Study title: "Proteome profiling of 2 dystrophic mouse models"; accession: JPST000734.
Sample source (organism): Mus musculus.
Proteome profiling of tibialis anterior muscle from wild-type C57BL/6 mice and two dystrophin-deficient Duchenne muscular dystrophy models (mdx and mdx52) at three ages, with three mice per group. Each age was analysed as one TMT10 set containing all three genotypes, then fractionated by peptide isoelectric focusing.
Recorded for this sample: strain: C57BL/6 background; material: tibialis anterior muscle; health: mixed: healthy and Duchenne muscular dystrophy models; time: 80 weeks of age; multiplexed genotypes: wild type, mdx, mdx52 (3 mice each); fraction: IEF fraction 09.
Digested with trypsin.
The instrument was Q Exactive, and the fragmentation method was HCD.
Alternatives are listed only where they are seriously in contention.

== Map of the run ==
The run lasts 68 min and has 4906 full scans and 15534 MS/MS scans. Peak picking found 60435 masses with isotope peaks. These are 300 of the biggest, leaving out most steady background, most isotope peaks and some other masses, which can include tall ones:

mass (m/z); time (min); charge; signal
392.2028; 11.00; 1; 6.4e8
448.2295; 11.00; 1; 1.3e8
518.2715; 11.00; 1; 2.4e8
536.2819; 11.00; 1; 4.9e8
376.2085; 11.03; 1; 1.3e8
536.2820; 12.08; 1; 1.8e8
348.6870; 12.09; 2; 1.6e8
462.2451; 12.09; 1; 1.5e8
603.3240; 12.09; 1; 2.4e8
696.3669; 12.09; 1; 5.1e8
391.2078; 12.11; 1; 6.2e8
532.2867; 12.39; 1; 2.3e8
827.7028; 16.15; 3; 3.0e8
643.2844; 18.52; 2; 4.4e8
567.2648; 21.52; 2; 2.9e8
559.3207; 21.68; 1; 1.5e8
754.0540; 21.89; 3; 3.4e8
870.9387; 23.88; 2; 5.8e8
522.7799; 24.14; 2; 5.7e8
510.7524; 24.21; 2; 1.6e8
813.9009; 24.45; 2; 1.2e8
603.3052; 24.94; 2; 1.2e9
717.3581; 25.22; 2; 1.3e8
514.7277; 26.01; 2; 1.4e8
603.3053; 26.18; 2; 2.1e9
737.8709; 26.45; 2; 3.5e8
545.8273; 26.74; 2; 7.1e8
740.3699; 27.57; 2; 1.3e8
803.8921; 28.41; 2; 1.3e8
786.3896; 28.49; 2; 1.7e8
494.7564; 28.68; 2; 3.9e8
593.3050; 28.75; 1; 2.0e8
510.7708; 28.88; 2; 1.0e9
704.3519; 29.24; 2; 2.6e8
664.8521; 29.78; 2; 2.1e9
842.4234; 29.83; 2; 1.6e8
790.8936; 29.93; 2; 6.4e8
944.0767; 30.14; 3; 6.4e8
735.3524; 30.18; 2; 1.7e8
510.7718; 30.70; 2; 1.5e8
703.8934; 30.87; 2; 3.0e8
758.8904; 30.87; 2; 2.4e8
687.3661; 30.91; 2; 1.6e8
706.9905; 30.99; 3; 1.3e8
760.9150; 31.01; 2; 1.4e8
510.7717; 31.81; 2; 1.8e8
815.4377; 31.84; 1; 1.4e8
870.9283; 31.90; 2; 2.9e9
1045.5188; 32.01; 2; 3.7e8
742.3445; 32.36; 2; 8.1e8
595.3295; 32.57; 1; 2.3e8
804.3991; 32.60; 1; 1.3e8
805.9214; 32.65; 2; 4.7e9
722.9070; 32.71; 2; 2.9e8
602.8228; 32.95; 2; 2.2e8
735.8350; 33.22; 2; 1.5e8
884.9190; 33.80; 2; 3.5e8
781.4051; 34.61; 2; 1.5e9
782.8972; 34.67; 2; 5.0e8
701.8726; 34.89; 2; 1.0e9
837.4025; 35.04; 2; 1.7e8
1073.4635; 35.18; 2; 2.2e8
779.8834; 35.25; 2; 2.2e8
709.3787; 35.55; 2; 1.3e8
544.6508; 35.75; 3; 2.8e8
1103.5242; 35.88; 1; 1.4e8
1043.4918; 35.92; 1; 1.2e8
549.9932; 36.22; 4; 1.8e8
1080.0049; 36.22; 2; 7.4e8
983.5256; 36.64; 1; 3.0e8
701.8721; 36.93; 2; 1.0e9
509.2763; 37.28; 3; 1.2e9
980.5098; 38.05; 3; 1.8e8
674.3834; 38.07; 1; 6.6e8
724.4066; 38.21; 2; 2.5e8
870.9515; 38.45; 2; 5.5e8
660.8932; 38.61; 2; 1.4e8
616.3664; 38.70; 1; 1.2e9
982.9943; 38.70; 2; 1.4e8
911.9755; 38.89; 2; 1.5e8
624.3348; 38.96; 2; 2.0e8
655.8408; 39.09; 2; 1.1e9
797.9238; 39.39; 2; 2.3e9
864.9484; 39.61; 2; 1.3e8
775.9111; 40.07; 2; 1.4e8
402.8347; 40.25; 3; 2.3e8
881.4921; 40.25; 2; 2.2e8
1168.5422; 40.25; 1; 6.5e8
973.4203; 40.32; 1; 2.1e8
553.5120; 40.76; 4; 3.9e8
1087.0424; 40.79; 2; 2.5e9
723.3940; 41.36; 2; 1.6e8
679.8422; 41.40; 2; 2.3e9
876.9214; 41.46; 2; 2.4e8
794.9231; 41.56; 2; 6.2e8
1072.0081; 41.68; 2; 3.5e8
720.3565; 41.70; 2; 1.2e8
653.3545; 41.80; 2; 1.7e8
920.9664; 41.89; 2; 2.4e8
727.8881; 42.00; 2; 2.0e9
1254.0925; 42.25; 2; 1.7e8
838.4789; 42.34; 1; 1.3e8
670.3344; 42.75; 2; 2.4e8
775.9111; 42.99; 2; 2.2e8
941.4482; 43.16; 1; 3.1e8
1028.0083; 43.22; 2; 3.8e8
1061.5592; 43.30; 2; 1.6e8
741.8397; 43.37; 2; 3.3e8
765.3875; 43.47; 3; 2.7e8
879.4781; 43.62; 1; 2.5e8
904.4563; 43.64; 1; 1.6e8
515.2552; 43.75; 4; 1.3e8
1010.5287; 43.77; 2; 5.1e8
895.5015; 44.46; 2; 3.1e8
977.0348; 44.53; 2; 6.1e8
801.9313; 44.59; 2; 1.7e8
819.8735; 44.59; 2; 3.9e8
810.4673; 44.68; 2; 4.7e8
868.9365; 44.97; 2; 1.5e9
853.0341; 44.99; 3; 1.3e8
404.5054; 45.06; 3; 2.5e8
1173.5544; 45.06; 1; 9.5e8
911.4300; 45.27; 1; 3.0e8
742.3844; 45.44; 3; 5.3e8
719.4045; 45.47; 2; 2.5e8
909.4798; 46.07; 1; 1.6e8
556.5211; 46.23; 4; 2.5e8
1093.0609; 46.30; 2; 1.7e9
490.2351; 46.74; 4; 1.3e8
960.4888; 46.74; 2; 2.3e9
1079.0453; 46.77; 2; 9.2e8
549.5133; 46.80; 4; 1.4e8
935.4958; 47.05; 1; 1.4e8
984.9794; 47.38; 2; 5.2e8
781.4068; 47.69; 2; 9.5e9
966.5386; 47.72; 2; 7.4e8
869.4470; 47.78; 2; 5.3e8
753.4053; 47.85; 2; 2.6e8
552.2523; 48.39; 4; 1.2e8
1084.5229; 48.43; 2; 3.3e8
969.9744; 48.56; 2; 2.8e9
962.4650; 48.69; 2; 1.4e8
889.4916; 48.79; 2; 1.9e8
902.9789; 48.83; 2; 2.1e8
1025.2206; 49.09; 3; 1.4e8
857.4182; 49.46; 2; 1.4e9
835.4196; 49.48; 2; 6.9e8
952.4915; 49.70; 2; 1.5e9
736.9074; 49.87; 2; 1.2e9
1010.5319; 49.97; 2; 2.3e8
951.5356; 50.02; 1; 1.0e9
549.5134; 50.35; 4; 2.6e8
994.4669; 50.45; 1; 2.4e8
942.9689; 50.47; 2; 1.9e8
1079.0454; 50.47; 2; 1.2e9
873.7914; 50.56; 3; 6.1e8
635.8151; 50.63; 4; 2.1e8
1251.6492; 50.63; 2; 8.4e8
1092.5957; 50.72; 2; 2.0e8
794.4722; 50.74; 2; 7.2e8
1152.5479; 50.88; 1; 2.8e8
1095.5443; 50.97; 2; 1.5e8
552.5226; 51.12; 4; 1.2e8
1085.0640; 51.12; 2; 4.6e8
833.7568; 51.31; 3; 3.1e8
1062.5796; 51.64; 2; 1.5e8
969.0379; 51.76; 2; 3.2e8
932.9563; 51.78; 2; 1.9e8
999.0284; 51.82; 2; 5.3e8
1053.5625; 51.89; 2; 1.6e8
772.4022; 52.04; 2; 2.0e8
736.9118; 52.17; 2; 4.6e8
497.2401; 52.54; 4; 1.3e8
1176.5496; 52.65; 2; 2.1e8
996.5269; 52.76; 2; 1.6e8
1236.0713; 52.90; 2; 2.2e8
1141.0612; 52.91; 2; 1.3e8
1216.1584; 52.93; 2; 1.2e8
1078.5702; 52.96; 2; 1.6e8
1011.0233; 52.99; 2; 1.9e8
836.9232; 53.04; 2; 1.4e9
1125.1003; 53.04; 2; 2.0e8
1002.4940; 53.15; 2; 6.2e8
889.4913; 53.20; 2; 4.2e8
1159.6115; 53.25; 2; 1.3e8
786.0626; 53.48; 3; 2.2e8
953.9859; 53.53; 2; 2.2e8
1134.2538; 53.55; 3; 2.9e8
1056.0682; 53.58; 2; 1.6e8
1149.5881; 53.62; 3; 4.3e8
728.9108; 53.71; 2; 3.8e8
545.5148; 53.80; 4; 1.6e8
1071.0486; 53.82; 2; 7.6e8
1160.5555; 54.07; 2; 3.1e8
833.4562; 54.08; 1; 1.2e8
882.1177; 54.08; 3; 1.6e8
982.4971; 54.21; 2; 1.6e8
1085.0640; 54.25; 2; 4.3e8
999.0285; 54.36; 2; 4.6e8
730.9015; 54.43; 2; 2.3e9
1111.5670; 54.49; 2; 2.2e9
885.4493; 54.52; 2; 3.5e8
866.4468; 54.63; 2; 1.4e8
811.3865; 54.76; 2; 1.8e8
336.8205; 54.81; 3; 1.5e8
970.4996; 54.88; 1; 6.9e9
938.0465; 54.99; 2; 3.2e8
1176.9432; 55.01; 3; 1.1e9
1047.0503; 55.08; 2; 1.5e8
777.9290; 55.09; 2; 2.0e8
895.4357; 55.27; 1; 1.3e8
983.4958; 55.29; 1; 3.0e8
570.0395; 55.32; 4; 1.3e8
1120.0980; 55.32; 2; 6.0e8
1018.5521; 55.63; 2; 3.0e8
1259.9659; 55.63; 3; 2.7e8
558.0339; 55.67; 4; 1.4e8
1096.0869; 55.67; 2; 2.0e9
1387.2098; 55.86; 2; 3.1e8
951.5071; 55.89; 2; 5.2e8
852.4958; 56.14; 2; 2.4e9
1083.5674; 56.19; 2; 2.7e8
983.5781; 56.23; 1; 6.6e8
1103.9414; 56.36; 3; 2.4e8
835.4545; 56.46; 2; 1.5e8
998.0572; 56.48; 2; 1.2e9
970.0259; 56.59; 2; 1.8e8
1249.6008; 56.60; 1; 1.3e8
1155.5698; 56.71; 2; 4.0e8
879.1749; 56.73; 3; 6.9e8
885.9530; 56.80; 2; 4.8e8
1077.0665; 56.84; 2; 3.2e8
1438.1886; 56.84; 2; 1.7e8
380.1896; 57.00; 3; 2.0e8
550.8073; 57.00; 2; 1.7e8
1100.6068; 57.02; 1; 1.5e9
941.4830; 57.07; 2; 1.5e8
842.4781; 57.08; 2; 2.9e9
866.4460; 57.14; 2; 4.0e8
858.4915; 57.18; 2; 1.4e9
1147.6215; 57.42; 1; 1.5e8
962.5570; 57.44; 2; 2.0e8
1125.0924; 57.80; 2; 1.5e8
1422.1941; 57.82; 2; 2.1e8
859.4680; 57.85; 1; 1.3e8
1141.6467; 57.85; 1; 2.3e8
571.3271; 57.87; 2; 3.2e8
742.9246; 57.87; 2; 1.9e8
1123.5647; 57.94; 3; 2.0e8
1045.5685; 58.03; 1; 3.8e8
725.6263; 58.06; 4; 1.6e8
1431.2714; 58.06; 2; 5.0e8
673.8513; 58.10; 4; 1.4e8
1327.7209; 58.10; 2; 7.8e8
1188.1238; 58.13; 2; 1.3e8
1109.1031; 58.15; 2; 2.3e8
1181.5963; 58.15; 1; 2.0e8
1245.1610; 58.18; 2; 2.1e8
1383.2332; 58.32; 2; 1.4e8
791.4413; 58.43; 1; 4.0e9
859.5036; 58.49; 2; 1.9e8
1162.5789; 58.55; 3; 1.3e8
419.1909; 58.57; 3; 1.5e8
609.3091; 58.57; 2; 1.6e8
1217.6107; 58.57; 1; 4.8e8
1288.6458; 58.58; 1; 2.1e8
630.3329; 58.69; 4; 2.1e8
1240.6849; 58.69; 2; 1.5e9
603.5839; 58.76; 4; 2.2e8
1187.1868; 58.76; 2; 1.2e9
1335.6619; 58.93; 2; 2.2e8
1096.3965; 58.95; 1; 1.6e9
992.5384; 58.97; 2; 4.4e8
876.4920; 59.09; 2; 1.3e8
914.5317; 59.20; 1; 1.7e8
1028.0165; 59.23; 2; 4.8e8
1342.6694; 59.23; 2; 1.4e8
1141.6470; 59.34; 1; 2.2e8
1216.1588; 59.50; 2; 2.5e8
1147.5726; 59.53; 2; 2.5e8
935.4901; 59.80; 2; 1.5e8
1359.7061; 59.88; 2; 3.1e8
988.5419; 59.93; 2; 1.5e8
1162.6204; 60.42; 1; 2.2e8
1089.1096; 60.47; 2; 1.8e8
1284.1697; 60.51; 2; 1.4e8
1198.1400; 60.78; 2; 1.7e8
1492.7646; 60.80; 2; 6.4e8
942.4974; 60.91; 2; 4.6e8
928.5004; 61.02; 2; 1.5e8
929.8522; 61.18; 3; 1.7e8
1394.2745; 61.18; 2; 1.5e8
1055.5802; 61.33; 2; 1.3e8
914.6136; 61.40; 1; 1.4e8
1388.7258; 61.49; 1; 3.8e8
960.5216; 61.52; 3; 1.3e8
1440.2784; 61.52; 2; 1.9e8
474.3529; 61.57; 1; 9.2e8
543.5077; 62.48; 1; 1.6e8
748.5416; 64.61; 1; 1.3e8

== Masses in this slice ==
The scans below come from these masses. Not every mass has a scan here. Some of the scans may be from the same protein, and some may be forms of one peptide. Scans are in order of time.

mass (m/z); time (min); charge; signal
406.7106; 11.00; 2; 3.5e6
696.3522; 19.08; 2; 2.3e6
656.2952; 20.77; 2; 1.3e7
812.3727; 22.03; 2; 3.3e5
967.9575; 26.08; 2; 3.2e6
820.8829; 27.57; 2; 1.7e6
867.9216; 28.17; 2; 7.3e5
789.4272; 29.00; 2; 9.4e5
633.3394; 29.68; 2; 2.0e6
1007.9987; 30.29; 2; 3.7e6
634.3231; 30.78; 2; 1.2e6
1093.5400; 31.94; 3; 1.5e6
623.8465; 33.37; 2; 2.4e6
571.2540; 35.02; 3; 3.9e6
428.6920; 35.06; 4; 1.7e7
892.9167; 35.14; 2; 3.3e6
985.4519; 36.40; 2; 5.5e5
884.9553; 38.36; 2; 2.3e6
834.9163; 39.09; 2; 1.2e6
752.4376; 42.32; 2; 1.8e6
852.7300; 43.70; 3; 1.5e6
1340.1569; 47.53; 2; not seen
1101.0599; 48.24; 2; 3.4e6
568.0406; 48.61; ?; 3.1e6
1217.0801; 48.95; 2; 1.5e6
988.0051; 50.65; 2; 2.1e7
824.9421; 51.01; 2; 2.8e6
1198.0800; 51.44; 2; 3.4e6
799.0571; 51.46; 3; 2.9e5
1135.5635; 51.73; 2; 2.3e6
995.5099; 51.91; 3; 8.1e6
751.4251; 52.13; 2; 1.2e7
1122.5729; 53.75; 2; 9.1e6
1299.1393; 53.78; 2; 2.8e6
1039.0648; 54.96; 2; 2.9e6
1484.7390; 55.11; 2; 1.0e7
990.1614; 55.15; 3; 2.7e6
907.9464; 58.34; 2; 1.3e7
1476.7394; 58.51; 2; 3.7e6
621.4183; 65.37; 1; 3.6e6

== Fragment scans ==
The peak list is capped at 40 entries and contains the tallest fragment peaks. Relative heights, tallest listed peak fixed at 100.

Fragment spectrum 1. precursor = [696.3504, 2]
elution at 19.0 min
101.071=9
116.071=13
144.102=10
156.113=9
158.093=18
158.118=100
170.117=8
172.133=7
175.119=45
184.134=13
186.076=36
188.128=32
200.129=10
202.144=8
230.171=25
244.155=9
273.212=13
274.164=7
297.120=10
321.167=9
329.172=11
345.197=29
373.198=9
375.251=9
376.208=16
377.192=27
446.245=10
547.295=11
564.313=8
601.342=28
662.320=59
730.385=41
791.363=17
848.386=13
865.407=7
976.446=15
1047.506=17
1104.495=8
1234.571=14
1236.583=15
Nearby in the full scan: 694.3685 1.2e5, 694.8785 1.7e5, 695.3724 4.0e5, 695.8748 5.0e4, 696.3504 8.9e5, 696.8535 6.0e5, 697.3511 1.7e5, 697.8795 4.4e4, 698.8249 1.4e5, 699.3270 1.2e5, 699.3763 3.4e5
Fragment ions: 175.119: y1; 601.342: y5; 730.385: y6; 1047.506: y9; 345.197: b1; 446.245: b2; 547.295: b3; 662.320: b4; 791.363: b5; 848.386: b6; 976.446: b7; 1104.495: b8; 158.093: y1-NH3; 101.071: Imm-Q; 230.171: intact tag
Leading candidate: [+229.1629]-DTTDEGQQLR
Chance of being right: 99%
Other contenders: -

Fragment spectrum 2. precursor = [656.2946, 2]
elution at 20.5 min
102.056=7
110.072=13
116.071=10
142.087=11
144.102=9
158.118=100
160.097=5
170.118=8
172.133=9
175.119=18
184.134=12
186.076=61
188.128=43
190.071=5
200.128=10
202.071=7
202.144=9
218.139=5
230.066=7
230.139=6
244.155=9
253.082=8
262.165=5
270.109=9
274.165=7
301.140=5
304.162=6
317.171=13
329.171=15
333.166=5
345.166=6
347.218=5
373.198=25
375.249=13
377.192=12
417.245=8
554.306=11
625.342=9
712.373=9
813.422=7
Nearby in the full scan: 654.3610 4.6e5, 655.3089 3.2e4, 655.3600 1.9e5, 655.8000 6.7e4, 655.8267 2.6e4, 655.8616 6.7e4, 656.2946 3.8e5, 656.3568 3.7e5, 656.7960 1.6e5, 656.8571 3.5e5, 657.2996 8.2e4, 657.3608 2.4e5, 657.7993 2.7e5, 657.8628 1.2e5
Fragment ions: -
Leading candidate: unassigned

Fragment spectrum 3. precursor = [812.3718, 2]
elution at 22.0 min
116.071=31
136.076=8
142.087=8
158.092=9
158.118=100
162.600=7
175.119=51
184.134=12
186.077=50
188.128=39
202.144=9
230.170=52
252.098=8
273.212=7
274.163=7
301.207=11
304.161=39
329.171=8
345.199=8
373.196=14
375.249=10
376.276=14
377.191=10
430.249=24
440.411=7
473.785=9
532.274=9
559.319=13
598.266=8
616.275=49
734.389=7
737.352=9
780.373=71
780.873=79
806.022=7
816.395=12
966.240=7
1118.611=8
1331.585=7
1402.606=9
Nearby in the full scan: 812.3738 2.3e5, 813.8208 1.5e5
Fragment ions: 175.119: y1; 304.161: y2; 532.274: y4; 301.207: b1; 430.249: b2; 816.395: b5; 158.092: y1-NH3; 273.212: a1; 780.373: precursor-CH4SO^2; 230.170: intact tag; 780.873: precursor-CH4SO^2 isotope
Leading candidate: [+229.1629]-AEQEEM[+15.9949]EVEER
Chance of being right: 99%
Other contenders: -

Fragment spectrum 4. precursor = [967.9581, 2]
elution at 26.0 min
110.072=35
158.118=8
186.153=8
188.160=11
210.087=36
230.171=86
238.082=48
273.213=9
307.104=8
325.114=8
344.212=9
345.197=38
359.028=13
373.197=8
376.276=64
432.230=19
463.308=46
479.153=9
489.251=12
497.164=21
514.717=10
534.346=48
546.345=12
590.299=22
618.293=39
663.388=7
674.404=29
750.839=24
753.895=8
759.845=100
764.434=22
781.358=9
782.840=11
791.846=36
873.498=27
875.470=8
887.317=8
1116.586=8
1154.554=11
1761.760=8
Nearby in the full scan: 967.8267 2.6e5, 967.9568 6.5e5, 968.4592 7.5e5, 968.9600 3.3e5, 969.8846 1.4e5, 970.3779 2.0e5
Fragment ions: 376.276: y1; 463.308: y2; 534.346: y3; 663.388: y4; 764.434: y5; 1154.554: y8; 345.197: b1; 432.230: b2; 489.251: b3; 618.293: b4; 781.358: b5; 875.470: y6-H2O; 590.299: a4; 230.171: intact tag
Leading candidate: [+229.1629]-DSGEYTC[+57.0215]ETEASK[+229.1629]
Chance of being right: 99%
Other contenders: -

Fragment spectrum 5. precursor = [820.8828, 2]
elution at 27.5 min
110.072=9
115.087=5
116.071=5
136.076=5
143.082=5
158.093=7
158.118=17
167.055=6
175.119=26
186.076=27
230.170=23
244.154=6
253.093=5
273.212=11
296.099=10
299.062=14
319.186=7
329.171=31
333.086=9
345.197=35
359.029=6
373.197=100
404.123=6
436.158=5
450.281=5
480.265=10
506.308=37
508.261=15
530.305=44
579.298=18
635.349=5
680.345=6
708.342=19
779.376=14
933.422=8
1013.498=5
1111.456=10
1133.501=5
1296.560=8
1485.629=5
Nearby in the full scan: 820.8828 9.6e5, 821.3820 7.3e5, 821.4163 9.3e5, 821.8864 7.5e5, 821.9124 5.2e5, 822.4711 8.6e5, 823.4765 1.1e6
Fragment ions: 175.119: y1; 530.305: y6; 933.422: y10; 1133.501: y12; 1296.560: y13; 345.197: b1; 508.261: b2; 579.298: b3; 708.342: b4; 779.376: b5; 1111.456: b8; 158.093: y1-NH3; 480.265: a2; 680.345: a4; 333.086: int C[+57.0215]GD; 404.123: int AC[+57.0215]GD; 136.076: Imm-Y; 230.170: intact tag
Leading candidate: [+229.1629]-DYAEAC[+57.0215]GDAAAAAR
Chance of being right: 99%
Other contenders: -

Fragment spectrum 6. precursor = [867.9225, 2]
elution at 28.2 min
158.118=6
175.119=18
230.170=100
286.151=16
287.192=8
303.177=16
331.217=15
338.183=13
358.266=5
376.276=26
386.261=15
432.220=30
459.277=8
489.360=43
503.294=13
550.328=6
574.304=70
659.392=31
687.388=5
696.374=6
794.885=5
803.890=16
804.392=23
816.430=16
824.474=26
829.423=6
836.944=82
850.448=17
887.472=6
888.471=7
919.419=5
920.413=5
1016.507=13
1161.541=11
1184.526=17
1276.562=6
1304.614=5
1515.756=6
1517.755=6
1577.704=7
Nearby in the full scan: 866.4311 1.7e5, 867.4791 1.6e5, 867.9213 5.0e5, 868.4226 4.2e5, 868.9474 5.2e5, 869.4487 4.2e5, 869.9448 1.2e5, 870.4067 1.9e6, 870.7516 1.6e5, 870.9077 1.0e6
Fragment ions: 303.177: y2; 432.220: y3; 919.419: y8; 1161.541: y10; 1276.562: y11; 331.217: b1; 459.277: b2; 574.304: b3; 687.388: b4; 816.430: b5; 887.472: b6; 1016.507: b7; 794.885: b12^2; 286.151: y2-NH3; 659.392: a4; 230.170: intact tag
Leading candidate: [+229.1629]-TQDIEAEASEERQ
Chance of being right: 99%
Other contenders: -

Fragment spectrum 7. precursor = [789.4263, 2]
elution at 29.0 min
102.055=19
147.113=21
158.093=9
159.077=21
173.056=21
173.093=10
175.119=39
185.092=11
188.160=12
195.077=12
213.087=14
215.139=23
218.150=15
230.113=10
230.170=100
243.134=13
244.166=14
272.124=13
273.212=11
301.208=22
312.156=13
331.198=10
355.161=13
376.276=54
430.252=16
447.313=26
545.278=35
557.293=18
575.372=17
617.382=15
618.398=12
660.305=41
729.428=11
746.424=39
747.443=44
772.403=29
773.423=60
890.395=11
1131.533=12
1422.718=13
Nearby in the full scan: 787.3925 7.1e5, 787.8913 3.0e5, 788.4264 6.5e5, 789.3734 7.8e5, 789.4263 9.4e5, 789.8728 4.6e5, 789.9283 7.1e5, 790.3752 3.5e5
Fragment ions: 376.276: y1; 447.313: y2; 575.372: y3; 301.208: b1; 430.252: b2; 545.278: b3; 660.305: b4; 890.395: b6; 1131.533: b8; 273.212: a1; 102.055: Imm-E; 230.170: intact tag
Leading candidate: [+229.1629]-AEDDETLQAK[+229.1629]
Chance of being right: 99%
Other contenders: -

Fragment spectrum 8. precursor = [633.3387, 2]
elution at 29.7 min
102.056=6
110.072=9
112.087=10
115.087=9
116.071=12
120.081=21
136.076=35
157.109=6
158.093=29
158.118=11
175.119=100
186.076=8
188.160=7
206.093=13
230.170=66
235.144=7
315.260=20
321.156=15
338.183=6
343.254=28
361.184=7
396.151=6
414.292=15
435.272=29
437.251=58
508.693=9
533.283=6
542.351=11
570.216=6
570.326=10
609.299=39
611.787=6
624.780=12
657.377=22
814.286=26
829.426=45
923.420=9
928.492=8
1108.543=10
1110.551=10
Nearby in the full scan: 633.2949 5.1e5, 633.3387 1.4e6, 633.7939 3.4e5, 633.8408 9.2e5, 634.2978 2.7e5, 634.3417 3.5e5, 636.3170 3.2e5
Fragment ions: 175.119: y1; 338.183: y2; 437.251: y3; 609.299: y5; 923.420: y8; 343.254: b1; 414.292: b2; 542.351: b3; 657.377: b4; 829.426: b6; 928.492: b7; 157.109: y1-H2O; 158.093: y1-NH3; 321.156: y2-NH3; 315.260: a1; 112.087: Imm-R-NH3; 136.076: Imm-Y; 230.170: intact tag
Leading candidate: [+229.1629]-LAQDGDVYR
Chance of being right: 99%
Other contenders: -

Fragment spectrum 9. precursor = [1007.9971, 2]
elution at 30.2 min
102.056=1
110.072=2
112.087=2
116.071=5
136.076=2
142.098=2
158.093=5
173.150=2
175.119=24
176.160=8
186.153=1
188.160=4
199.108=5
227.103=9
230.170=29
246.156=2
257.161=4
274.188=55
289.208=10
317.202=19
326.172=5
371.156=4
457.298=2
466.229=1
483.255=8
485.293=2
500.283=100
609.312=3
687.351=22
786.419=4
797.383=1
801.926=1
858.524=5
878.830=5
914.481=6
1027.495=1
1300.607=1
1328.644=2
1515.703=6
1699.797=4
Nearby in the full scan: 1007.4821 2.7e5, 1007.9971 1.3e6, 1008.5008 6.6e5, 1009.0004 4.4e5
Fragment ions: 175.119: y1; 274.188: y2; 500.283: y4; 1328.644: y12; 317.202: b1; 485.293: b3; 687.351: b5; 786.419: b6; 914.481: b7; 1515.703: b13; 158.093: y1-NH3; 257.161: y2-NH3; 483.255: y4-NH3; 289.208: a1; 457.298: a3; 199.108: int PE-CO; 227.103: int PE; 326.172: int PEV; 371.156: int PASD; 102.056: Imm-E; 112.087: Imm-R-NH3; 230.170: intact tag
Leading candidate: [+229.1629]-SPASDVQQETGADPEVR
Chance of being right: 99%
Other contenders: -

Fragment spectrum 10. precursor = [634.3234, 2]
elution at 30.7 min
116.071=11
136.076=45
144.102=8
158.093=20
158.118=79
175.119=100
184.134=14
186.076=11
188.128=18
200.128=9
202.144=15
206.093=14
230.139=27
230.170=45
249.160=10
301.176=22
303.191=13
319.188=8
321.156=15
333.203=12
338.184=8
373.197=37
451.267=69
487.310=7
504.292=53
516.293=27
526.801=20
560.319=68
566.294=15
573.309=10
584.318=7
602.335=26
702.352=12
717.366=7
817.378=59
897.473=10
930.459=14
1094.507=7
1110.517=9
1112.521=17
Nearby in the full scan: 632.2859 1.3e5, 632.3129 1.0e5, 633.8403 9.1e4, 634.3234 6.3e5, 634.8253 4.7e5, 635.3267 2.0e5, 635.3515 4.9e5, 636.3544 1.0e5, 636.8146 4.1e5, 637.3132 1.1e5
Fragment ions: 175.119: y1; 338.184: y2; 451.267: y3; 566.294: y4; 573.309: b2; 702.352: b3; 817.378: b4; 930.459: b5; 158.093: y1-NH3; 321.156: y2-NH3; 136.076: Imm-Y; 230.170: intact tag
Leading candidate: [+229.1629]-DK[+100.0160]EDLYR
Chance of being right: 90%
Other contenders: -

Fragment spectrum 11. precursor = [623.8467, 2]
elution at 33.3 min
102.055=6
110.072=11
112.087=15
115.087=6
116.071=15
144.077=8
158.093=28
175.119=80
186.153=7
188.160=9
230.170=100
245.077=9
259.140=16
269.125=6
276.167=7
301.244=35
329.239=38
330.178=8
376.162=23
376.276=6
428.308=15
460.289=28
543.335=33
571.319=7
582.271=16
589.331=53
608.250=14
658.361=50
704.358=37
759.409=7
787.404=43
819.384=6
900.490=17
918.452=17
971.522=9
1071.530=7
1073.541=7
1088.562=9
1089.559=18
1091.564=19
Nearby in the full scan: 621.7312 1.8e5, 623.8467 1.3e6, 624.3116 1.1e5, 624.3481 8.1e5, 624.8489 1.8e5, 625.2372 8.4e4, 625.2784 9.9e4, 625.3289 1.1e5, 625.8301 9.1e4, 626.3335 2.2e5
Fragment ions: 175.119: y1; 276.167: y2; 460.289: y4; 589.331: y5; 704.358: y6; 819.384: y7; 918.452: y8; 329.239: b1; 428.308: b2; 543.335: b3; 658.361: b4; 787.404: b5; 900.490: b6; 971.522: b7; 158.093: y1-NH3; 259.140: y2-NH3; 330.178: y3-NH3; 571.319: y5-H2O; 301.244: a1; 759.409: a5; 245.077: int DE; 102.055: Imm-E; 112.087: Imm-R-NH3; 230.170: intact tag
Leading candidate: [+229.1629]-VVDDELATR
Chance of being right: 99%
Other contenders: -

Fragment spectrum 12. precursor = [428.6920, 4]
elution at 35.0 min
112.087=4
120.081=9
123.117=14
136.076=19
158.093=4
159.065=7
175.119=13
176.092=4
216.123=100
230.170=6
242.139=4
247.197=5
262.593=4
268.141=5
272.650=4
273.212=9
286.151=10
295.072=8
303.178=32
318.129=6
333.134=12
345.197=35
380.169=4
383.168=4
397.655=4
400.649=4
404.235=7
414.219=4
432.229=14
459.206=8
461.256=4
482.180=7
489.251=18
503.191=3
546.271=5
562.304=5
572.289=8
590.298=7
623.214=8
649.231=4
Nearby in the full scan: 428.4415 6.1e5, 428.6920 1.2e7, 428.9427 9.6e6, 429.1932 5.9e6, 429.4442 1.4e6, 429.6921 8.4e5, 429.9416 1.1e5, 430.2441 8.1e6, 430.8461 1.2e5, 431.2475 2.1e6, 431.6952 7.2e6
Fragment ions: 175.119: y1; 303.178: y2; 345.197: b1; 432.229: b2; 489.251: b3; 590.298: b4; 158.093: y1-NH3; 286.151: y2-NH3; 503.191: y8-H2O^2; 414.219: b2-H2O; 572.289: b4-H2O; 404.235: a2; 461.256: a3; 562.304: a4; 112.087: Imm-R-NH3; 120.081: Imm-F; 136.076: Imm-Y; 230.170: intact tag
Leading candidate: [+229.1629]-DSGTVYFEAGDQR + a calcium ion in place of two protons (+37.947 Da) (site open)
Chance of being right: 90%
Other contenders: -

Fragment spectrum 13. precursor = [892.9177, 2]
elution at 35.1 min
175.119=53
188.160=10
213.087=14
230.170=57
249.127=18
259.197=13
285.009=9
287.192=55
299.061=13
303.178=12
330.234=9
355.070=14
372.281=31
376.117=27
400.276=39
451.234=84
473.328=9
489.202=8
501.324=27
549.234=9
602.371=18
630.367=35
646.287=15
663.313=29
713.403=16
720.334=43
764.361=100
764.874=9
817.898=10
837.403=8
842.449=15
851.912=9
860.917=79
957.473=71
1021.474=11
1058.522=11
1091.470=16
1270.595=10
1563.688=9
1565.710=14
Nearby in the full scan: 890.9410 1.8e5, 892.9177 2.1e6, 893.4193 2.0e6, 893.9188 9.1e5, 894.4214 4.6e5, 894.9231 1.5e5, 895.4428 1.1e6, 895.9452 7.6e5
Fragment ions: 175.119: y1; 451.234: y3; 663.313: y5; 764.361: y6; 287.192: b1; 400.276: b2; 501.324: b3; 630.367: b4; 1021.474: b7; 549.234: y4-NH3; 646.287: y5-NH3; 1091.470: y9-CH4SO; 713.403: b5-CH4SO; 842.449: b6-CH4SO; 957.473: b7-CH4SO; 1058.522: b8-CH4SO; 1270.595: b10-CH4SO; 259.197: a1; 372.281: a2; 473.328: a3; 602.371: a4; 860.917: precursor-CH4SO^2; 213.087: int PD; 376.117: int PDM[+31.9898]; 489.202: int PDM[+31.9898]L; 230.170: intact tag
Leading candidate: [+229.1629]-GLTEM[+15.9949]EDTPDM[+31.9898]LR
Chance of being right: 85%
Other contenders: -

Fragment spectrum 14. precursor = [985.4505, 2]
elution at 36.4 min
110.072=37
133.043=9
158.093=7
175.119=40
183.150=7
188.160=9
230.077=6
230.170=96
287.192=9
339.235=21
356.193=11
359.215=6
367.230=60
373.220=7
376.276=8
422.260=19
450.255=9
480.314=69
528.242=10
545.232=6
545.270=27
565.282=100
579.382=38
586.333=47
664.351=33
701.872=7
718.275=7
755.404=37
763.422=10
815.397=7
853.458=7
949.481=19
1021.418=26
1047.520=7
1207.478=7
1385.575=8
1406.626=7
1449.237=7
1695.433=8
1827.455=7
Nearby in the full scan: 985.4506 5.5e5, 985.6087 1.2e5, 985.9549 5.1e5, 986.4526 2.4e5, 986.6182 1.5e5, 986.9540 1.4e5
Fragment ions: 175.119: y1; 373.220: y3; 586.333: y5; 1021.418: y8; 1207.478: y10; 287.192: b1; 450.255: b2; 565.282: b3; 664.351: b4; 763.422: b5; 949.481: b7; 158.093: y1-NH3; 356.193: y3-NH3; 422.260: a2; 133.043: Imm-C(cam); 230.170: intact tag
Leading candidate: [+229.1629]-GYDVVADC[+57.0215]C[+57.0215]DNVPTR
Chance of being right: 99%
Other contenders: -

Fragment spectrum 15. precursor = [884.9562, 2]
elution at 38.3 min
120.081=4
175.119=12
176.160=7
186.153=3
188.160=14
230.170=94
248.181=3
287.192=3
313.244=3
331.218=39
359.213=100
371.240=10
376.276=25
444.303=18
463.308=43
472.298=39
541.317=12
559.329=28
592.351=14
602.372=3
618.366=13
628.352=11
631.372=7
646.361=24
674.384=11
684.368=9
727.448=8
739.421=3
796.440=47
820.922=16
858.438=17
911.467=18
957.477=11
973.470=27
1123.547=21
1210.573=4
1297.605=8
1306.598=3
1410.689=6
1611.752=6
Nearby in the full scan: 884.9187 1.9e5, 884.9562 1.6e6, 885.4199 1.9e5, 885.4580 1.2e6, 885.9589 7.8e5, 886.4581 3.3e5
Fragment ions: 376.276: y1; 463.308: y2; 592.351: y3; 739.421: y4; 796.440: y5; 911.467: y6; 1123.547: y8; 1210.573: y9; 1297.605: y10; 1410.689: y11; 359.213: b1; 472.298: b2; 559.329: b3; 646.361: b4; 858.438: b6; 973.470: b7; 1306.598: b10; 541.317: b3-H2O; 628.352: b4-H2O; 331.218: a1; 444.303: a2; 618.366: a4; 120.081: Imm-F; 230.170: intact tag
Leading candidate: [+229.1629]-EISSPDDGFESK[+229.1629]
Chance of being right: 99%
Other contenders: -

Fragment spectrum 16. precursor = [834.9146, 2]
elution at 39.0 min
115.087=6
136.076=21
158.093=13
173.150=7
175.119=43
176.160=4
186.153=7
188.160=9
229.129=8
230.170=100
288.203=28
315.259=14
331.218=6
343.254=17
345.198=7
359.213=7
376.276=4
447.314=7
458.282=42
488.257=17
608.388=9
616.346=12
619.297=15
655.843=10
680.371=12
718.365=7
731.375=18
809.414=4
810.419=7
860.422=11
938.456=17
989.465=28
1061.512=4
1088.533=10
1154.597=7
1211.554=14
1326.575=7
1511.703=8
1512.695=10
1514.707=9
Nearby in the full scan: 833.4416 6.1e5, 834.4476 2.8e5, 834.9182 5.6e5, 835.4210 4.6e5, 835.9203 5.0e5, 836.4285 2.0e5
Fragment ions: 175.119: y1; 680.371: y6; 809.414: y7; 938.456: y8; 1211.554: y11; 1326.575: y12; 343.254: b1; 458.282: b2; 616.346: b4; 731.375: b5; 860.422: b6; 989.465: b7; 1088.533: b8; 158.093: y1-NH3; 229.129: y2-NH3; 315.259: a1; 136.076: Imm-Y; 230.170: intact tag
Leading candidate: [+229.1629]-LDASDEEVYTAAR
Chance of being right: 90%
Other contenders: -

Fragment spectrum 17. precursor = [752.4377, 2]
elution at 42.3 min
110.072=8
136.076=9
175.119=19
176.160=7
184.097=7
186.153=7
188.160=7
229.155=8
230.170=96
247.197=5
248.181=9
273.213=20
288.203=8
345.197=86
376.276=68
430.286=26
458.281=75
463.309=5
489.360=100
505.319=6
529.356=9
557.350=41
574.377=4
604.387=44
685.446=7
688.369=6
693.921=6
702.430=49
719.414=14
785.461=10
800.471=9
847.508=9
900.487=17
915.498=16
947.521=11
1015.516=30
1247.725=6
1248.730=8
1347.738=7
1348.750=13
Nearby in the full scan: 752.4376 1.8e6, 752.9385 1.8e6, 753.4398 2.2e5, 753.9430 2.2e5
Fragment ions: 376.276: y1; 489.360: y2; 604.387: y3; 719.414: y4; 947.521: y5; 345.197: b1; 458.281: b2; 557.350: b3; 785.461: b4; 900.487: b5; 1015.516: b6; 430.286: a2; 529.356: a3; 230.170: intact tag
Leading candidate: [+229.1629]-DLVK[+100.0160]DDIK[+229.1629]
Chance of being right: 90%
Other contenders: -

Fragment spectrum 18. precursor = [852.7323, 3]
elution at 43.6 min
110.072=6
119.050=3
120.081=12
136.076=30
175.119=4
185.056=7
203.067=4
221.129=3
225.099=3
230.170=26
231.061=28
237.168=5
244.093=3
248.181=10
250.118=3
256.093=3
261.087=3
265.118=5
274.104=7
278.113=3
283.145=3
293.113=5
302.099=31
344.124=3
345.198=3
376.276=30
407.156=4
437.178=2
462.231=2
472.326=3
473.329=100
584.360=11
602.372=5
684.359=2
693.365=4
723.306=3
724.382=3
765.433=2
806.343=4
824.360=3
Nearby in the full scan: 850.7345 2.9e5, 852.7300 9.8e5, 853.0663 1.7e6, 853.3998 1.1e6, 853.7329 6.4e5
Fragment ions: 376.276: y1; 473.329: y2; 237.168: y2^2; 602.372: y3; 765.433: y4; 231.061: b2; 302.099: b3; 584.360: y3-H2O; 203.067: a2; 274.104: a3; 225.099: int SH; 244.093: int EN; 250.118: int NY-CO; 265.118: int YE-CO; 278.113: int NY; 293.113: int YE; 407.156: int YEN; 437.178: int PDSH; 110.072: Imm-H; 120.081: Imm-F; 136.076: Imm-Y; 230.170: intact tag
Leading candidate: DDALPDSHSAQTFYENYEPK[+229.1629]
Chance of being right: 80%
Other contenders: -

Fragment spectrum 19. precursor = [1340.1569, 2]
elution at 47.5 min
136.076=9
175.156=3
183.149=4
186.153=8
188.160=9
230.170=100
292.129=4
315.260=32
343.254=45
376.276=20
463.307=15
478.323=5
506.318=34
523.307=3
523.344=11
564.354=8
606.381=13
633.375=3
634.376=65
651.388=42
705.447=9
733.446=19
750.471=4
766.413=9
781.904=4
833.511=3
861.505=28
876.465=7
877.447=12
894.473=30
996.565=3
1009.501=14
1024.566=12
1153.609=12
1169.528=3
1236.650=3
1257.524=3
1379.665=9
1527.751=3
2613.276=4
Fragment ions: 376.276: y1; 463.307: y2; 564.354: y3; 651.388: y4; 766.413: y5; 894.473: y6; 1009.501: y7; 1169.528: y8; 1379.665: y10; 343.254: b1; 506.318: b2; 634.376: b3; 733.446: b4; 861.505: b5; 1024.566: b6; 1153.609: b7; 633.375: y4-H2O; 876.465: y6-H2O; 877.447: y6-NH3; 1236.650: b8-CH4SO; 315.260: a1; 478.323: a2; 606.381: a3; 705.447: a4; 833.511: a5; 996.565: a6; 292.129: int YQ; 136.076: Imm-Y; 230.170: intact tag
Leading candidate: [+229.1629]-LYQVQYEM[+15.9949]PLC[+57.0215]DQDSTSK[+229.1629]
Chance of being right: 99%
Other contenders: -

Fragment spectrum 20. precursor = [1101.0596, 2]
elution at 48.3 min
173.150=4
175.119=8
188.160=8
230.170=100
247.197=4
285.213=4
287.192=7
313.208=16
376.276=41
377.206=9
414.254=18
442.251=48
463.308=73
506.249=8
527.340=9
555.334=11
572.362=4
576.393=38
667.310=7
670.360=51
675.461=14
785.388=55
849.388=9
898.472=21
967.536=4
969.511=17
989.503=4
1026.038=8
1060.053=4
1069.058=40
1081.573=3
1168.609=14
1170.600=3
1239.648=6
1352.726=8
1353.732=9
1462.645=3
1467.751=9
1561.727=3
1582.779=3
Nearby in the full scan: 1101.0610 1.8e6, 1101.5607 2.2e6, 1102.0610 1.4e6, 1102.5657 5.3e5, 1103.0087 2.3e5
Fragment ions: 376.276: y1; 463.308: y2; 576.393: y3; 675.461: y4; 967.536: y6; 1081.573: y7; 1168.609: y8; 1239.648: y9; 1352.726: y10; 1467.751: y11; 1582.779: y12; 377.206: b1; 506.249: b2; 849.388: b5; 442.251: b2-CH4SO; 555.334: b3-CH4SO; 670.360: b4-CH4SO; 785.388: b5-CH4SO; 898.472: b6-CH4SO; 969.511: b7-CH4SO; 1561.727: b12-CH4SO; 1069.058: precursor-CH4SO^2; 230.170: intact tag; 1353.732: y10 isotope
Leading candidate: [+229.1629]-M[+15.9949]EIDDLASNM[+31.9898]EVISK[+229.1629]
Chance of being right: 90%
Other contenders: -

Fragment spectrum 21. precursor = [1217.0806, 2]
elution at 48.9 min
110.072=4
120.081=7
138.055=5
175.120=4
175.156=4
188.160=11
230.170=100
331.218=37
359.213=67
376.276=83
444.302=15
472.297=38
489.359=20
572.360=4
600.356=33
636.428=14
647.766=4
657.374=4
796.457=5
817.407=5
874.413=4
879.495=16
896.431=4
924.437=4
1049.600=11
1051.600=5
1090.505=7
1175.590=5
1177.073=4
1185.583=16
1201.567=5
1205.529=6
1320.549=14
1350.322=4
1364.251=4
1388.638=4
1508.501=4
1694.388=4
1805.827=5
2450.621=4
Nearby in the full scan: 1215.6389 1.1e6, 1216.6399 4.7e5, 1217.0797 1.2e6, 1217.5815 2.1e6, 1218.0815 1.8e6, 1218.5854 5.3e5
Fragment ions: 376.276: y1; 489.359: y2; 636.428: y3; 796.457: y4; 359.213: b1; 472.297: b2; 600.356: b3; 657.374: b4; 817.407: b5; 1090.505: b8; 1205.529: b9; 1320.549: b10; 879.495: y5-CH4SO; 1049.600: y7-CH4SO; 331.218: a1; 444.302: a2; 572.360: a3; 120.081: Imm-F; 230.170: intact tag
Leading candidate: [+229.1629]-ELQGC[+57.0215]GTDDDVAM[+15.9949]C[+57.0215]FIK[+229.1629]
Chance of being right: 99%
Other contenders: -

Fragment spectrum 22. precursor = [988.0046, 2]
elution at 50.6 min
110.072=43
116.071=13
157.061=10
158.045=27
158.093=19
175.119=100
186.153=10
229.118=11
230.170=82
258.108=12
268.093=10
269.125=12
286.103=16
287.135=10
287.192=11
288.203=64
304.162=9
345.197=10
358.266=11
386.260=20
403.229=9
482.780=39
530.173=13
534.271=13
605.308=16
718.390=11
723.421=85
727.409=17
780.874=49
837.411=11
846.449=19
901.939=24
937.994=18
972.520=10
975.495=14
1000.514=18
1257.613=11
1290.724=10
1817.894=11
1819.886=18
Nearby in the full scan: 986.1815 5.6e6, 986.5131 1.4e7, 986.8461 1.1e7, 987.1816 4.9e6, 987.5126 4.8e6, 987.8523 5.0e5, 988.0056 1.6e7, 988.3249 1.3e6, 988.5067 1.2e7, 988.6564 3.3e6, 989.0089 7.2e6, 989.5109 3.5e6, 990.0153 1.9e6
Fragment ions: 175.119: y1; 304.162: y2; 403.229: y3; 534.271: y4; 605.308: y5; 718.390: y6; 846.449: y7; 975.495: y8; 287.192: b1; 1000.514: b6; 1257.613: b8; 158.093: y1-NH3; 287.135: y2-NH3; 972.520: a6; 230.170: intact tag
Leading candidate: [+229.1629]-GQEDLK[+100.0160]EQLAMVER
Chance of being right: 90%
Other contenders: -

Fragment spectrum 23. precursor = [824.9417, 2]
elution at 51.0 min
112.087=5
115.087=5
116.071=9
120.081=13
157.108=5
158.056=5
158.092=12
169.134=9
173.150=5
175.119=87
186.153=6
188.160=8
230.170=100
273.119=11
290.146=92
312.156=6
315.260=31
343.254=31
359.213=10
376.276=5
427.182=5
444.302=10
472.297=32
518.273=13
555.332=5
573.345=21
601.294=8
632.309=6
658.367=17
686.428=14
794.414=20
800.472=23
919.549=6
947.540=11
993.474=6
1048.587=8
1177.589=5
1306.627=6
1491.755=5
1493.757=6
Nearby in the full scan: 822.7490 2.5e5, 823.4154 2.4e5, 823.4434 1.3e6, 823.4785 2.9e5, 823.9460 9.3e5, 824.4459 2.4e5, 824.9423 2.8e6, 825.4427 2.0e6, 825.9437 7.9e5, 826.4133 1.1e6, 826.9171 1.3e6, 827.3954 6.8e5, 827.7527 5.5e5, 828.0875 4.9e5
Fragment ions: 175.119: y1; 290.146: y2; 601.294: y5; 1177.589: y10; 1306.627: y11; 343.254: b1; 472.297: b2; 573.345: b3; 686.428: b4; 800.472: b5; 947.540: b6; 1048.587: b7; 157.108: y1-H2O; 158.092: y1-NH3; 273.119: y2-NH3; 555.332: b3-H2O; 315.260: a1; 444.302: a2; 919.549: a6; 312.156: int PVD; 427.182: int PVDD; 112.087: Imm-R-NH3; 120.081: Imm-F; 230.170: intact tag
Leading candidate: [+229.1629]-IETLNFTPVDDR
Chance of being right: 99%
Other contenders: -

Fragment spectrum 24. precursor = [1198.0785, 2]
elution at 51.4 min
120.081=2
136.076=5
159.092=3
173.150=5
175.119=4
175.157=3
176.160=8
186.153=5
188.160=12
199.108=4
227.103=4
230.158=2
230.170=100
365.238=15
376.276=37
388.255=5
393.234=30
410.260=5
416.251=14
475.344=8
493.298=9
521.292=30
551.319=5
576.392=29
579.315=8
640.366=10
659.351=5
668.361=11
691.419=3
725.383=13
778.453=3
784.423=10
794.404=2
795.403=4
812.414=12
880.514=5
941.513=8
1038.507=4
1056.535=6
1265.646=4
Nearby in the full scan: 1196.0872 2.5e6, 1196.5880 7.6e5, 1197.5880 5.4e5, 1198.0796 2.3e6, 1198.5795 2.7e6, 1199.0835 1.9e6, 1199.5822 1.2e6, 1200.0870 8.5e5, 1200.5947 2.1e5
Fragment ions: 376.276: y1; 475.344: y2; 576.392: y3; 691.419: y4; 778.453: y5; 941.513: y6; 1056.535: y7; 393.234: b1; 521.292: b2; 668.361: b3; 725.383: b4; 812.414: b5; 1038.507: b7; 794.404: b5-H2O; 365.238: a1; 493.298: a2; 640.366: a3; 784.423: a5; 199.108: int PE-CO; 227.103: int PE; 120.081: Imm-F; 136.076: Imm-Y; 159.092: Imm-W; 230.170: intact tag
Leading candidate: [+229.1629]-YQFGSPEWDDYSDTVK[+229.1629]
Chance of being right: 99%
Other contenders: -

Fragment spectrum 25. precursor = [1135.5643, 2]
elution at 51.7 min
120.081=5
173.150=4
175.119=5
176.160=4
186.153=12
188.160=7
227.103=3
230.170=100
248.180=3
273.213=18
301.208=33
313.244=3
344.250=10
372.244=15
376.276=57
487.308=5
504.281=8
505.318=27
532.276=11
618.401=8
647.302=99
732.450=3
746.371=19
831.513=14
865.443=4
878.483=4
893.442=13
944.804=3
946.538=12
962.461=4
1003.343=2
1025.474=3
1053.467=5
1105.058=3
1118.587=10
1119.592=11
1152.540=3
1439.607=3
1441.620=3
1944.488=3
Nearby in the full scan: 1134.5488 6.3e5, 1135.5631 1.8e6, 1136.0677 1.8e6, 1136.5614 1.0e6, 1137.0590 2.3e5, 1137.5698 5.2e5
Fragment ions: 376.276: y1; 505.318: y2; 618.401: y3; 732.450: y4; 831.513: y5; 946.538: y6; 1118.587: y8; 301.208: b1; 372.244: b2; 532.276: b3; 647.302: b4; 746.371: b5; 893.442: b6; 1053.467: b7; 1152.540: b8; 1439.607: b11; 487.308: y2-H2O; 273.213: a1; 344.250: a2; 504.281: a3; 865.443: a6; 1025.474: a7; 120.081: Imm-F; 230.170: intact tag; 1119.592: y8 isotope
Leading candidate: [+229.1629]-AAC[+57.0215]DVFC[+57.0215]VGDDVNIEK[+229.1629]
Chance of being right: 99%
Other contenders: -

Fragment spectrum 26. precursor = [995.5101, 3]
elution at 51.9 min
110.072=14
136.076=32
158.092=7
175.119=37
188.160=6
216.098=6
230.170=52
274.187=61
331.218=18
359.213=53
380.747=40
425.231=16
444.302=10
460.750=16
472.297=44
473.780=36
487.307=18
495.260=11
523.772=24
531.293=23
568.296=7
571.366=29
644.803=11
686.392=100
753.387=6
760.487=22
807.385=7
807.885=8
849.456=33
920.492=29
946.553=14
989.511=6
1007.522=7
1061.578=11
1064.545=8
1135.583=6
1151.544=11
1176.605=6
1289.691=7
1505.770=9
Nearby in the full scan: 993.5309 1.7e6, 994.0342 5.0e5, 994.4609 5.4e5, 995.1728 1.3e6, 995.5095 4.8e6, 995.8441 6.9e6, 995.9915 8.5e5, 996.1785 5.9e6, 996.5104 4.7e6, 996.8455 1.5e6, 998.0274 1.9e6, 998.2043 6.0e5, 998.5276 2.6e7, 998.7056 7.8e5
Fragment ions: 175.119: y1; 274.187: y2; 760.487: y4; 380.747: y4^2; 946.553: y6; 473.780: y6^2; 1061.578: y7; 531.293: y7^2; 1176.605: y8; 1289.691: y9; 1505.770: y11; 753.387: y11^2; 359.213: b1; 472.297: b2; 571.366: b3; 686.392: b4; 849.456: b5; 920.492: b6; 1007.522: b7; 1064.545: b8; 1135.583: b9; 158.092: y1-NH3; 331.218: a1; 444.302: a2; 216.098: int ASG; 487.307: int K[+229.1629]E; 136.076: Imm-Y; 230.170: intact tag
Leading candidate: [+229.1629]-ELVDYASGASSAVSELDDADK[+229.1629]EVR
Chance of being right: 99%
Other contenders: -

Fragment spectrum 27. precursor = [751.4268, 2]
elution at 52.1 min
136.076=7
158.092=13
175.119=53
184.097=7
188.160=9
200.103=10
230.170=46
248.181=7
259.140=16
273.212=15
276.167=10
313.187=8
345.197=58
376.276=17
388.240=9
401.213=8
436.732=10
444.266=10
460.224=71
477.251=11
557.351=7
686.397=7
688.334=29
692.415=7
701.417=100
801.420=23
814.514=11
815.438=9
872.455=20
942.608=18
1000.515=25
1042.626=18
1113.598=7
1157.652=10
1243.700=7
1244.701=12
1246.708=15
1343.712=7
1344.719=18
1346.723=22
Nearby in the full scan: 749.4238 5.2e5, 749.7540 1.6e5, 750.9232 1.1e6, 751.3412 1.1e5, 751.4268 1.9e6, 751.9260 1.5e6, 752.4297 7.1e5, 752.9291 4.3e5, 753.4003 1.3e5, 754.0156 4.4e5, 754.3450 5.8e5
Fragment ions: 175.119: y1; 276.167: y2; 814.514: y7; 1042.626: y8; 1157.652: y9; 345.197: b1; 460.224: b2; 688.334: b3; 801.420: b4; 872.455: b5; 436.732: b5^2; 1000.515: b6; 1113.598: b7; 158.092: y1-NH3; 259.140: y2-NH3; 200.103: int AQ; 313.187: int LAQ; 230.170: intact tag
Leading candidate: [+229.1629]-DDK[+100.0160]LAQLITR
Chance of being right: 90%
Other contenders: -

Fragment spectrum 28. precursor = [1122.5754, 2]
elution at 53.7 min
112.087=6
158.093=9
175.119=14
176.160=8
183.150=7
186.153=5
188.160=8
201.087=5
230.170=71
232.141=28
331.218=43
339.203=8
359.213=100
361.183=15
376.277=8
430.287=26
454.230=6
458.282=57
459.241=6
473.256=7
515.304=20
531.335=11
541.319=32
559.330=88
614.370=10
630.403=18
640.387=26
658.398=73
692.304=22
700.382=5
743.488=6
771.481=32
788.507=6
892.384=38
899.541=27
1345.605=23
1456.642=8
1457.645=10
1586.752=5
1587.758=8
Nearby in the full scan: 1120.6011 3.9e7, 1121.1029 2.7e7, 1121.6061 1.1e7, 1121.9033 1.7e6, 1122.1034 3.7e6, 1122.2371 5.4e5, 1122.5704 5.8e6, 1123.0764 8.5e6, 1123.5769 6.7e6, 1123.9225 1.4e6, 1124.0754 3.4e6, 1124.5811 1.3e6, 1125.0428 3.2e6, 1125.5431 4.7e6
Fragment ions: 175.119: y1; 232.141: y2; 361.183: y3; 692.304: y6; 892.384: y8; 1345.605: y12; 1586.752: y14; 359.213: b1; 458.282: b2; 559.330: b3; 658.398: b4; 771.481: b5; 899.541: b6; 158.093: y1-NH3; 1456.642: y13-NH3; 541.319: b3-H2O; 640.387: b4-H2O; 331.218: a1; 430.287: a2; 531.335: a3; 630.403: a4; 743.488: a5; 201.087: int AE; 339.203: int IQP; 454.230: int PLQD; 112.087: Imm-R-NH3; 230.170: intact tag; 1457.645: y13-NH3 isotope; 1587.758: y14 isotope
Leading candidate: [+229.1629]-EVTVIQPLQDAEAMEEGR
Chance of being right: 99%
Other contenders: -

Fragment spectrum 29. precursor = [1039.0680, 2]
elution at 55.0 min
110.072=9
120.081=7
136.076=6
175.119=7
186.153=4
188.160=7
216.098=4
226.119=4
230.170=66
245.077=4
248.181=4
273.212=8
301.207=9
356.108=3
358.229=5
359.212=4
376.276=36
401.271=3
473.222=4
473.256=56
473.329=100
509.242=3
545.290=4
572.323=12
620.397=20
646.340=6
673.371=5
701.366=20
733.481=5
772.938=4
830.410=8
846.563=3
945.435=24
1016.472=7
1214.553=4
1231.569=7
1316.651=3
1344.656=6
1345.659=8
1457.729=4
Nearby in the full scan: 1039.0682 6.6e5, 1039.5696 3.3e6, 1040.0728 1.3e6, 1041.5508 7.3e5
Fragment ions: 376.276: y1; 473.329: y2; 620.397: y3; 733.481: y4; 846.563: y5; 301.207: b1; 358.229: b2; 473.256: b3; 572.323: b4; 701.366: b5; 830.410: b6; 945.435: b7; 1016.472: b8; 1231.569: b10; 1344.656: b11; 1457.729: b12; 273.212: a1; 673.371: a5; 1316.651: a11; 216.098: int SQ; 245.077: int ED; 120.081: Imm-F; 230.170: intact tag; 1345.659: b11 isotope
Leading candidate: [+229.1629]-AGDVEEDASQLIFPK[+229.1629]
Chance of being right: 99%
Other contenders: -

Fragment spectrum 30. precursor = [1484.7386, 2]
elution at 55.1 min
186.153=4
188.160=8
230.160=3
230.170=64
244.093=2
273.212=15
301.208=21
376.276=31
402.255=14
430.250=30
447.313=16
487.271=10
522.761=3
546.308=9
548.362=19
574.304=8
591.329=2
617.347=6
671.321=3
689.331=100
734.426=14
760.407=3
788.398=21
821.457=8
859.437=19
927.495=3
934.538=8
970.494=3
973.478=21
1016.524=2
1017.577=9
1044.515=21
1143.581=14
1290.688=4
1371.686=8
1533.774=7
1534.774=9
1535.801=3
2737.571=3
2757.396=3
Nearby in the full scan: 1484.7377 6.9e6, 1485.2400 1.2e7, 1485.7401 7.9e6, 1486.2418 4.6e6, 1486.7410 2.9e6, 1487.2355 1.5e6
Fragment ions: 376.276: y1; 447.313: y2; 548.362: y3; 734.426: y5; 821.457: y6; 934.538: y7; 301.208: b1; 430.250: b2; 487.271: b3; 574.304: b4; 689.331: b5; 788.398: b6; 859.437: b7; 973.478: b8; 1044.515: b9; 1143.581: b10; 1371.686: b12; 1017.577: y8-CH4SO; 1290.688: y10-CH4SO; 1533.774: y13-CH4SO; 671.321: b5-H2O; 273.212: a1; 402.255: a2; 546.308: a4; 760.407: a6; 1016.524: a9; 244.093: int DGA; 230.170: intact tag; 1534.774: y13-CH4SO isotope
Leading candidate: [+229.1629]-AEGSDVANAVLDGADC[+57.0215]IM[+15.9949]LSGETAK[+229.1629]
Chance of being right: 99%
Other contenders: -

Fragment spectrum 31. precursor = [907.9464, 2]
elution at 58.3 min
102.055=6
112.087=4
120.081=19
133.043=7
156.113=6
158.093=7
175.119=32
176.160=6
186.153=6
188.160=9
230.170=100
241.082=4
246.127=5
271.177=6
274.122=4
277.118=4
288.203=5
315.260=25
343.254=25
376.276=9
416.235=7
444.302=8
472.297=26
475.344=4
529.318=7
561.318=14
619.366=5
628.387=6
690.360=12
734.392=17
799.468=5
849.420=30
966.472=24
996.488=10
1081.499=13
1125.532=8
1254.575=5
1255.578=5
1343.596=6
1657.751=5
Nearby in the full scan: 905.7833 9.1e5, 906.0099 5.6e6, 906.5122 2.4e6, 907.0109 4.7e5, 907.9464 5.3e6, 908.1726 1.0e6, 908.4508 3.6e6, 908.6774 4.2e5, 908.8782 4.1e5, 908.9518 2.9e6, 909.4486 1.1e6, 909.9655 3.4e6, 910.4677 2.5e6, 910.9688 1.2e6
Fragment ions: 175.119: y1; 288.203: y2; 561.318: y4; 690.360: y5; 966.472: y7; 1081.499: y8; 1343.596: y10; 343.254: b1; 472.297: b2; 619.366: b3; 734.392: b4; 849.420: b5; 996.488: b6; 1125.532: b7; 1254.575: b8; 158.093: y1-NH3; 271.177: y2-NH3; 315.260: a1; 444.302: a2; 246.127: int C[+57.0215]L-CO; 274.122: int C[+57.0215]L; 277.118: int EF; 102.055: Imm-E; 112.087: Imm-R-NH3; 120.081: Imm-F; 133.043: Imm-C(cam); 230.170: intact tag; 1255.578: b8 isotope
Leading candidate: [+229.1629]-IEFDDFEEC[+57.0215]LLR
Chance of being right: 99%
Other contenders: -

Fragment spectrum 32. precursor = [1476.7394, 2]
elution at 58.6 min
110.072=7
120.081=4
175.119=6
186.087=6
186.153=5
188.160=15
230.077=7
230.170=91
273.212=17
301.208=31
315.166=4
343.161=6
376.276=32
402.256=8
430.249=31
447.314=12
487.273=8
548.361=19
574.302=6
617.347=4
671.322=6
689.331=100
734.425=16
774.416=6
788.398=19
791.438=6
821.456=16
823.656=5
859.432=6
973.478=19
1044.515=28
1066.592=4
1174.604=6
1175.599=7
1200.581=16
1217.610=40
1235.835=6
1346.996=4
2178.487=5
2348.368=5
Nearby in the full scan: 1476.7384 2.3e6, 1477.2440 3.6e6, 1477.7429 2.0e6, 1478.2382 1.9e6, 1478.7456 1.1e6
Compared with scan 30, the neutral mass is about 16.00 Da lighter. The peaks in common include that scan's b7, b8, b9, y1, y2, y3, y5 and y6.
Fragment ions: 376.276: y1; 447.314: y2; 548.361: y3; 734.425: y5; 821.456: y6; 301.208: b1; 430.249: b2; 487.273: b3; 574.302: b4; 689.331: b5; 788.398: b6; 859.432: b7; 973.478: b8; 1044.515: b9; 671.322: b5-H2O; 273.212: a1; 402.256: a2; 186.087: int AN; 230.170: intact tag
Leading candidate: [+229.1629]-AEGSDVANAVLDGADC[+57.0215]IMLSGETAK[+229.1629]
Chance of being right: 99%
Other contenders: -

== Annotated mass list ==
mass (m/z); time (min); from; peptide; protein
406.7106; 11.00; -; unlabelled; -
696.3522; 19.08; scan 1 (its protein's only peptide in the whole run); [+229.1629]-DTTDEGQQLR; Eif2b5 (rests on one peptide)
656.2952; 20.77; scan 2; unlabelled; -
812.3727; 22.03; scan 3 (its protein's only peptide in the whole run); [+229.1629]-AEQEEM[+15.9949]EVEER; Pip4k2b (rests on one peptide)
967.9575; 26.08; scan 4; [+229.1629]-DSGEYTC[+57.0215]ETEASK[+229.1629]; Obscn
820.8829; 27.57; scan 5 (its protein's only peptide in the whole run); [+229.1629]-DYAEAC[+57.0215]GDAAAAAR; Timm29 (rests on one peptide)
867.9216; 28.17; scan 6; [+229.1629]-TQDIEAEASEERQ; Srl
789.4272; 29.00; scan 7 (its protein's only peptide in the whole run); [+229.1629]-AEDDETLQAK[+229.1629]; Tcof1 (rests on one peptide)
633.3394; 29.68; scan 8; [+229.1629]-LAQDGDVYR; Obscn
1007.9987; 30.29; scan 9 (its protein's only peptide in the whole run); [+229.1629]-SPASDVQQETGADPEVR; Myo18a (rests on one peptide)
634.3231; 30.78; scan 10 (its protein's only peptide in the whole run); [+229.1629]-DK[+100.0160]EDLYR; Uncharacterized protein (Q3UM69) (rests on one peptide)
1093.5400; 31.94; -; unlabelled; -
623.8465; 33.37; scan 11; [+229.1629]-VVDDELATR; Pdhx
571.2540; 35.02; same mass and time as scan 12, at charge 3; [+229.1629]-DSGTVYFEAGDQR with a calcium ion in place of two protons (+37.947 Da) (unlocalised); Obscn
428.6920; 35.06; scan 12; [+229.1629]-DSGTVYFEAGDQR, carrying a calcium ion in place of two protons (+37.947 Da) at an undetermined site; Obscn
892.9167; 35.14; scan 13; [+229.1629]-GLTEM[+15.9949]EDTPDM[+31.9898]LR; Neb
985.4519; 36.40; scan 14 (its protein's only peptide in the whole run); [+229.1629]-GYDVVADC[+57.0215]C[+57.0215]DNVPTR; Mocs3 (rests on one peptide)
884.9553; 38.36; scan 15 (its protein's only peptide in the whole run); [+229.1629]-EISSPDDGFESK[+229.1629]; Naalad2 (rests on one peptide)
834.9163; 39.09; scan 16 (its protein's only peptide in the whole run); [+229.1629]-LDASDEEVYTAAR; Abcb8 (rests on one peptide)
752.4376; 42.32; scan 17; [+229.1629]-DLVK[+100.0160]DDIK[+229.1629]; Pdhx
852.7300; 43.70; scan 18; DDALPDSHSAQTFYENYEPK[+229.1629] (uncertain); Phkg1, if the peptide is right
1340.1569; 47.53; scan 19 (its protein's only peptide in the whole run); [+229.1629]-LYQVQYEM[+15.9949]PLC[+57.0215]DQDSTSK[+229.1629]; Sypl2 (rests on one peptide)
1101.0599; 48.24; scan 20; [+229.1629]-M[+15.9949]EIDDLASNM[+31.9898]EVISK[+229.1629]; Myh1
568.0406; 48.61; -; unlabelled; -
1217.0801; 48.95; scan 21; [+229.1629]-ELQGC[+57.0215]GTDDDVAM[+15.9949]C[+57.0215]FIK[+229.1629]; Obscn
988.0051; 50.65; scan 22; [+229.1629]-GQEDLK[+100.0160]EQLAMVER; Myh1 (or a close relative)
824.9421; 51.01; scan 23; [+229.1629]-IETLNFTPVDDR; Neb
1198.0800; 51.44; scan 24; [+229.1629]-YQFGSPEWDDYSDTVK[+229.1629]; Phkg1
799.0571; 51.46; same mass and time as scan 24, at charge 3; [+229.1629]-YQFGSPEWDDYSDTVK[+229.1629]; Phkg1
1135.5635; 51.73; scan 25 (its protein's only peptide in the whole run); [+229.1629]-AAC[+57.0215]DVFC[+57.0215]VGDDVNIEK[+229.1629]; Nos1 (rests on one peptide)
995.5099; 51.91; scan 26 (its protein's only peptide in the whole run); [+229.1629]-ELVDYASGASSAVSELDDADK[+229.1629]EVR; Uncharacterized protein C4orf54 homolog (E0CYV9) (rests on one peptide)
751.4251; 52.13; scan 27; [+229.1629]-DDK[+100.0160]LAQLITR; Myh1 (or a close relative)
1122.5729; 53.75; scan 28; [+229.1629]-EVTVIQPLQDAEAMEEGR; Obscn
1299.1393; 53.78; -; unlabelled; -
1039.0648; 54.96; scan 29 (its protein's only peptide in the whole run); [+229.1629]-AGDVEEDASQLIFPK[+229.1629]; Polr2d (rests on one peptide)
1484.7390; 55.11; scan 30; [+229.1629]-AEGSDVANAVLDGADC[+57.0215]IM[+15.9949]LSGETAK[+229.1629]; Pkm
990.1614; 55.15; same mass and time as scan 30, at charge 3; [+229.1629]-AEGSDVANAVLDGADC[+57.0215]IM[+15.9949]LSGETAK[+229.1629]; Pkm
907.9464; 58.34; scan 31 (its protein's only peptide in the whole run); [+229.1629]-IEFDDFEEC[+57.0215]LLR; Ndufs5 (rests on one peptide)
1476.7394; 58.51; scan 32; [+229.1629]-AEGSDVANAVLDGADC[+57.0215]IMLSGETAK[+229.1629]; Pkm
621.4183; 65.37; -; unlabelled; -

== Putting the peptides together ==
- Scans 4, 8, 12, 21 and 28: 5 peptides of Obscurin (Obscn, A2AAJ9). These scans cover residues 57-65, 2989-3006, 3324-3336, 3504-3516 and 6706-6722 of its 8886 residues.
- Scans 11 and 17: 2 peptides of Pyruvate dehydrogenase protein X component, mitochondrial (Pdhx, Q8BKZ9). These scans cover residues 318-325 and 477-485 of its 501 residues.
- Scans 13 and 23: 2 peptides of Nebulin (Neb, A0A571BF58). These scans cover residues 4875-4886 and 6745-6757 of its 7523 residues.
- Scans 20, 22 and 27: 3 peptides of Myosin-1 (Myh1, Q5SX40). These scans cover residues 785-794, 1233-1247 and 1670-1683 of its 1942 residues. 2 of the peptides could also come from a close relative.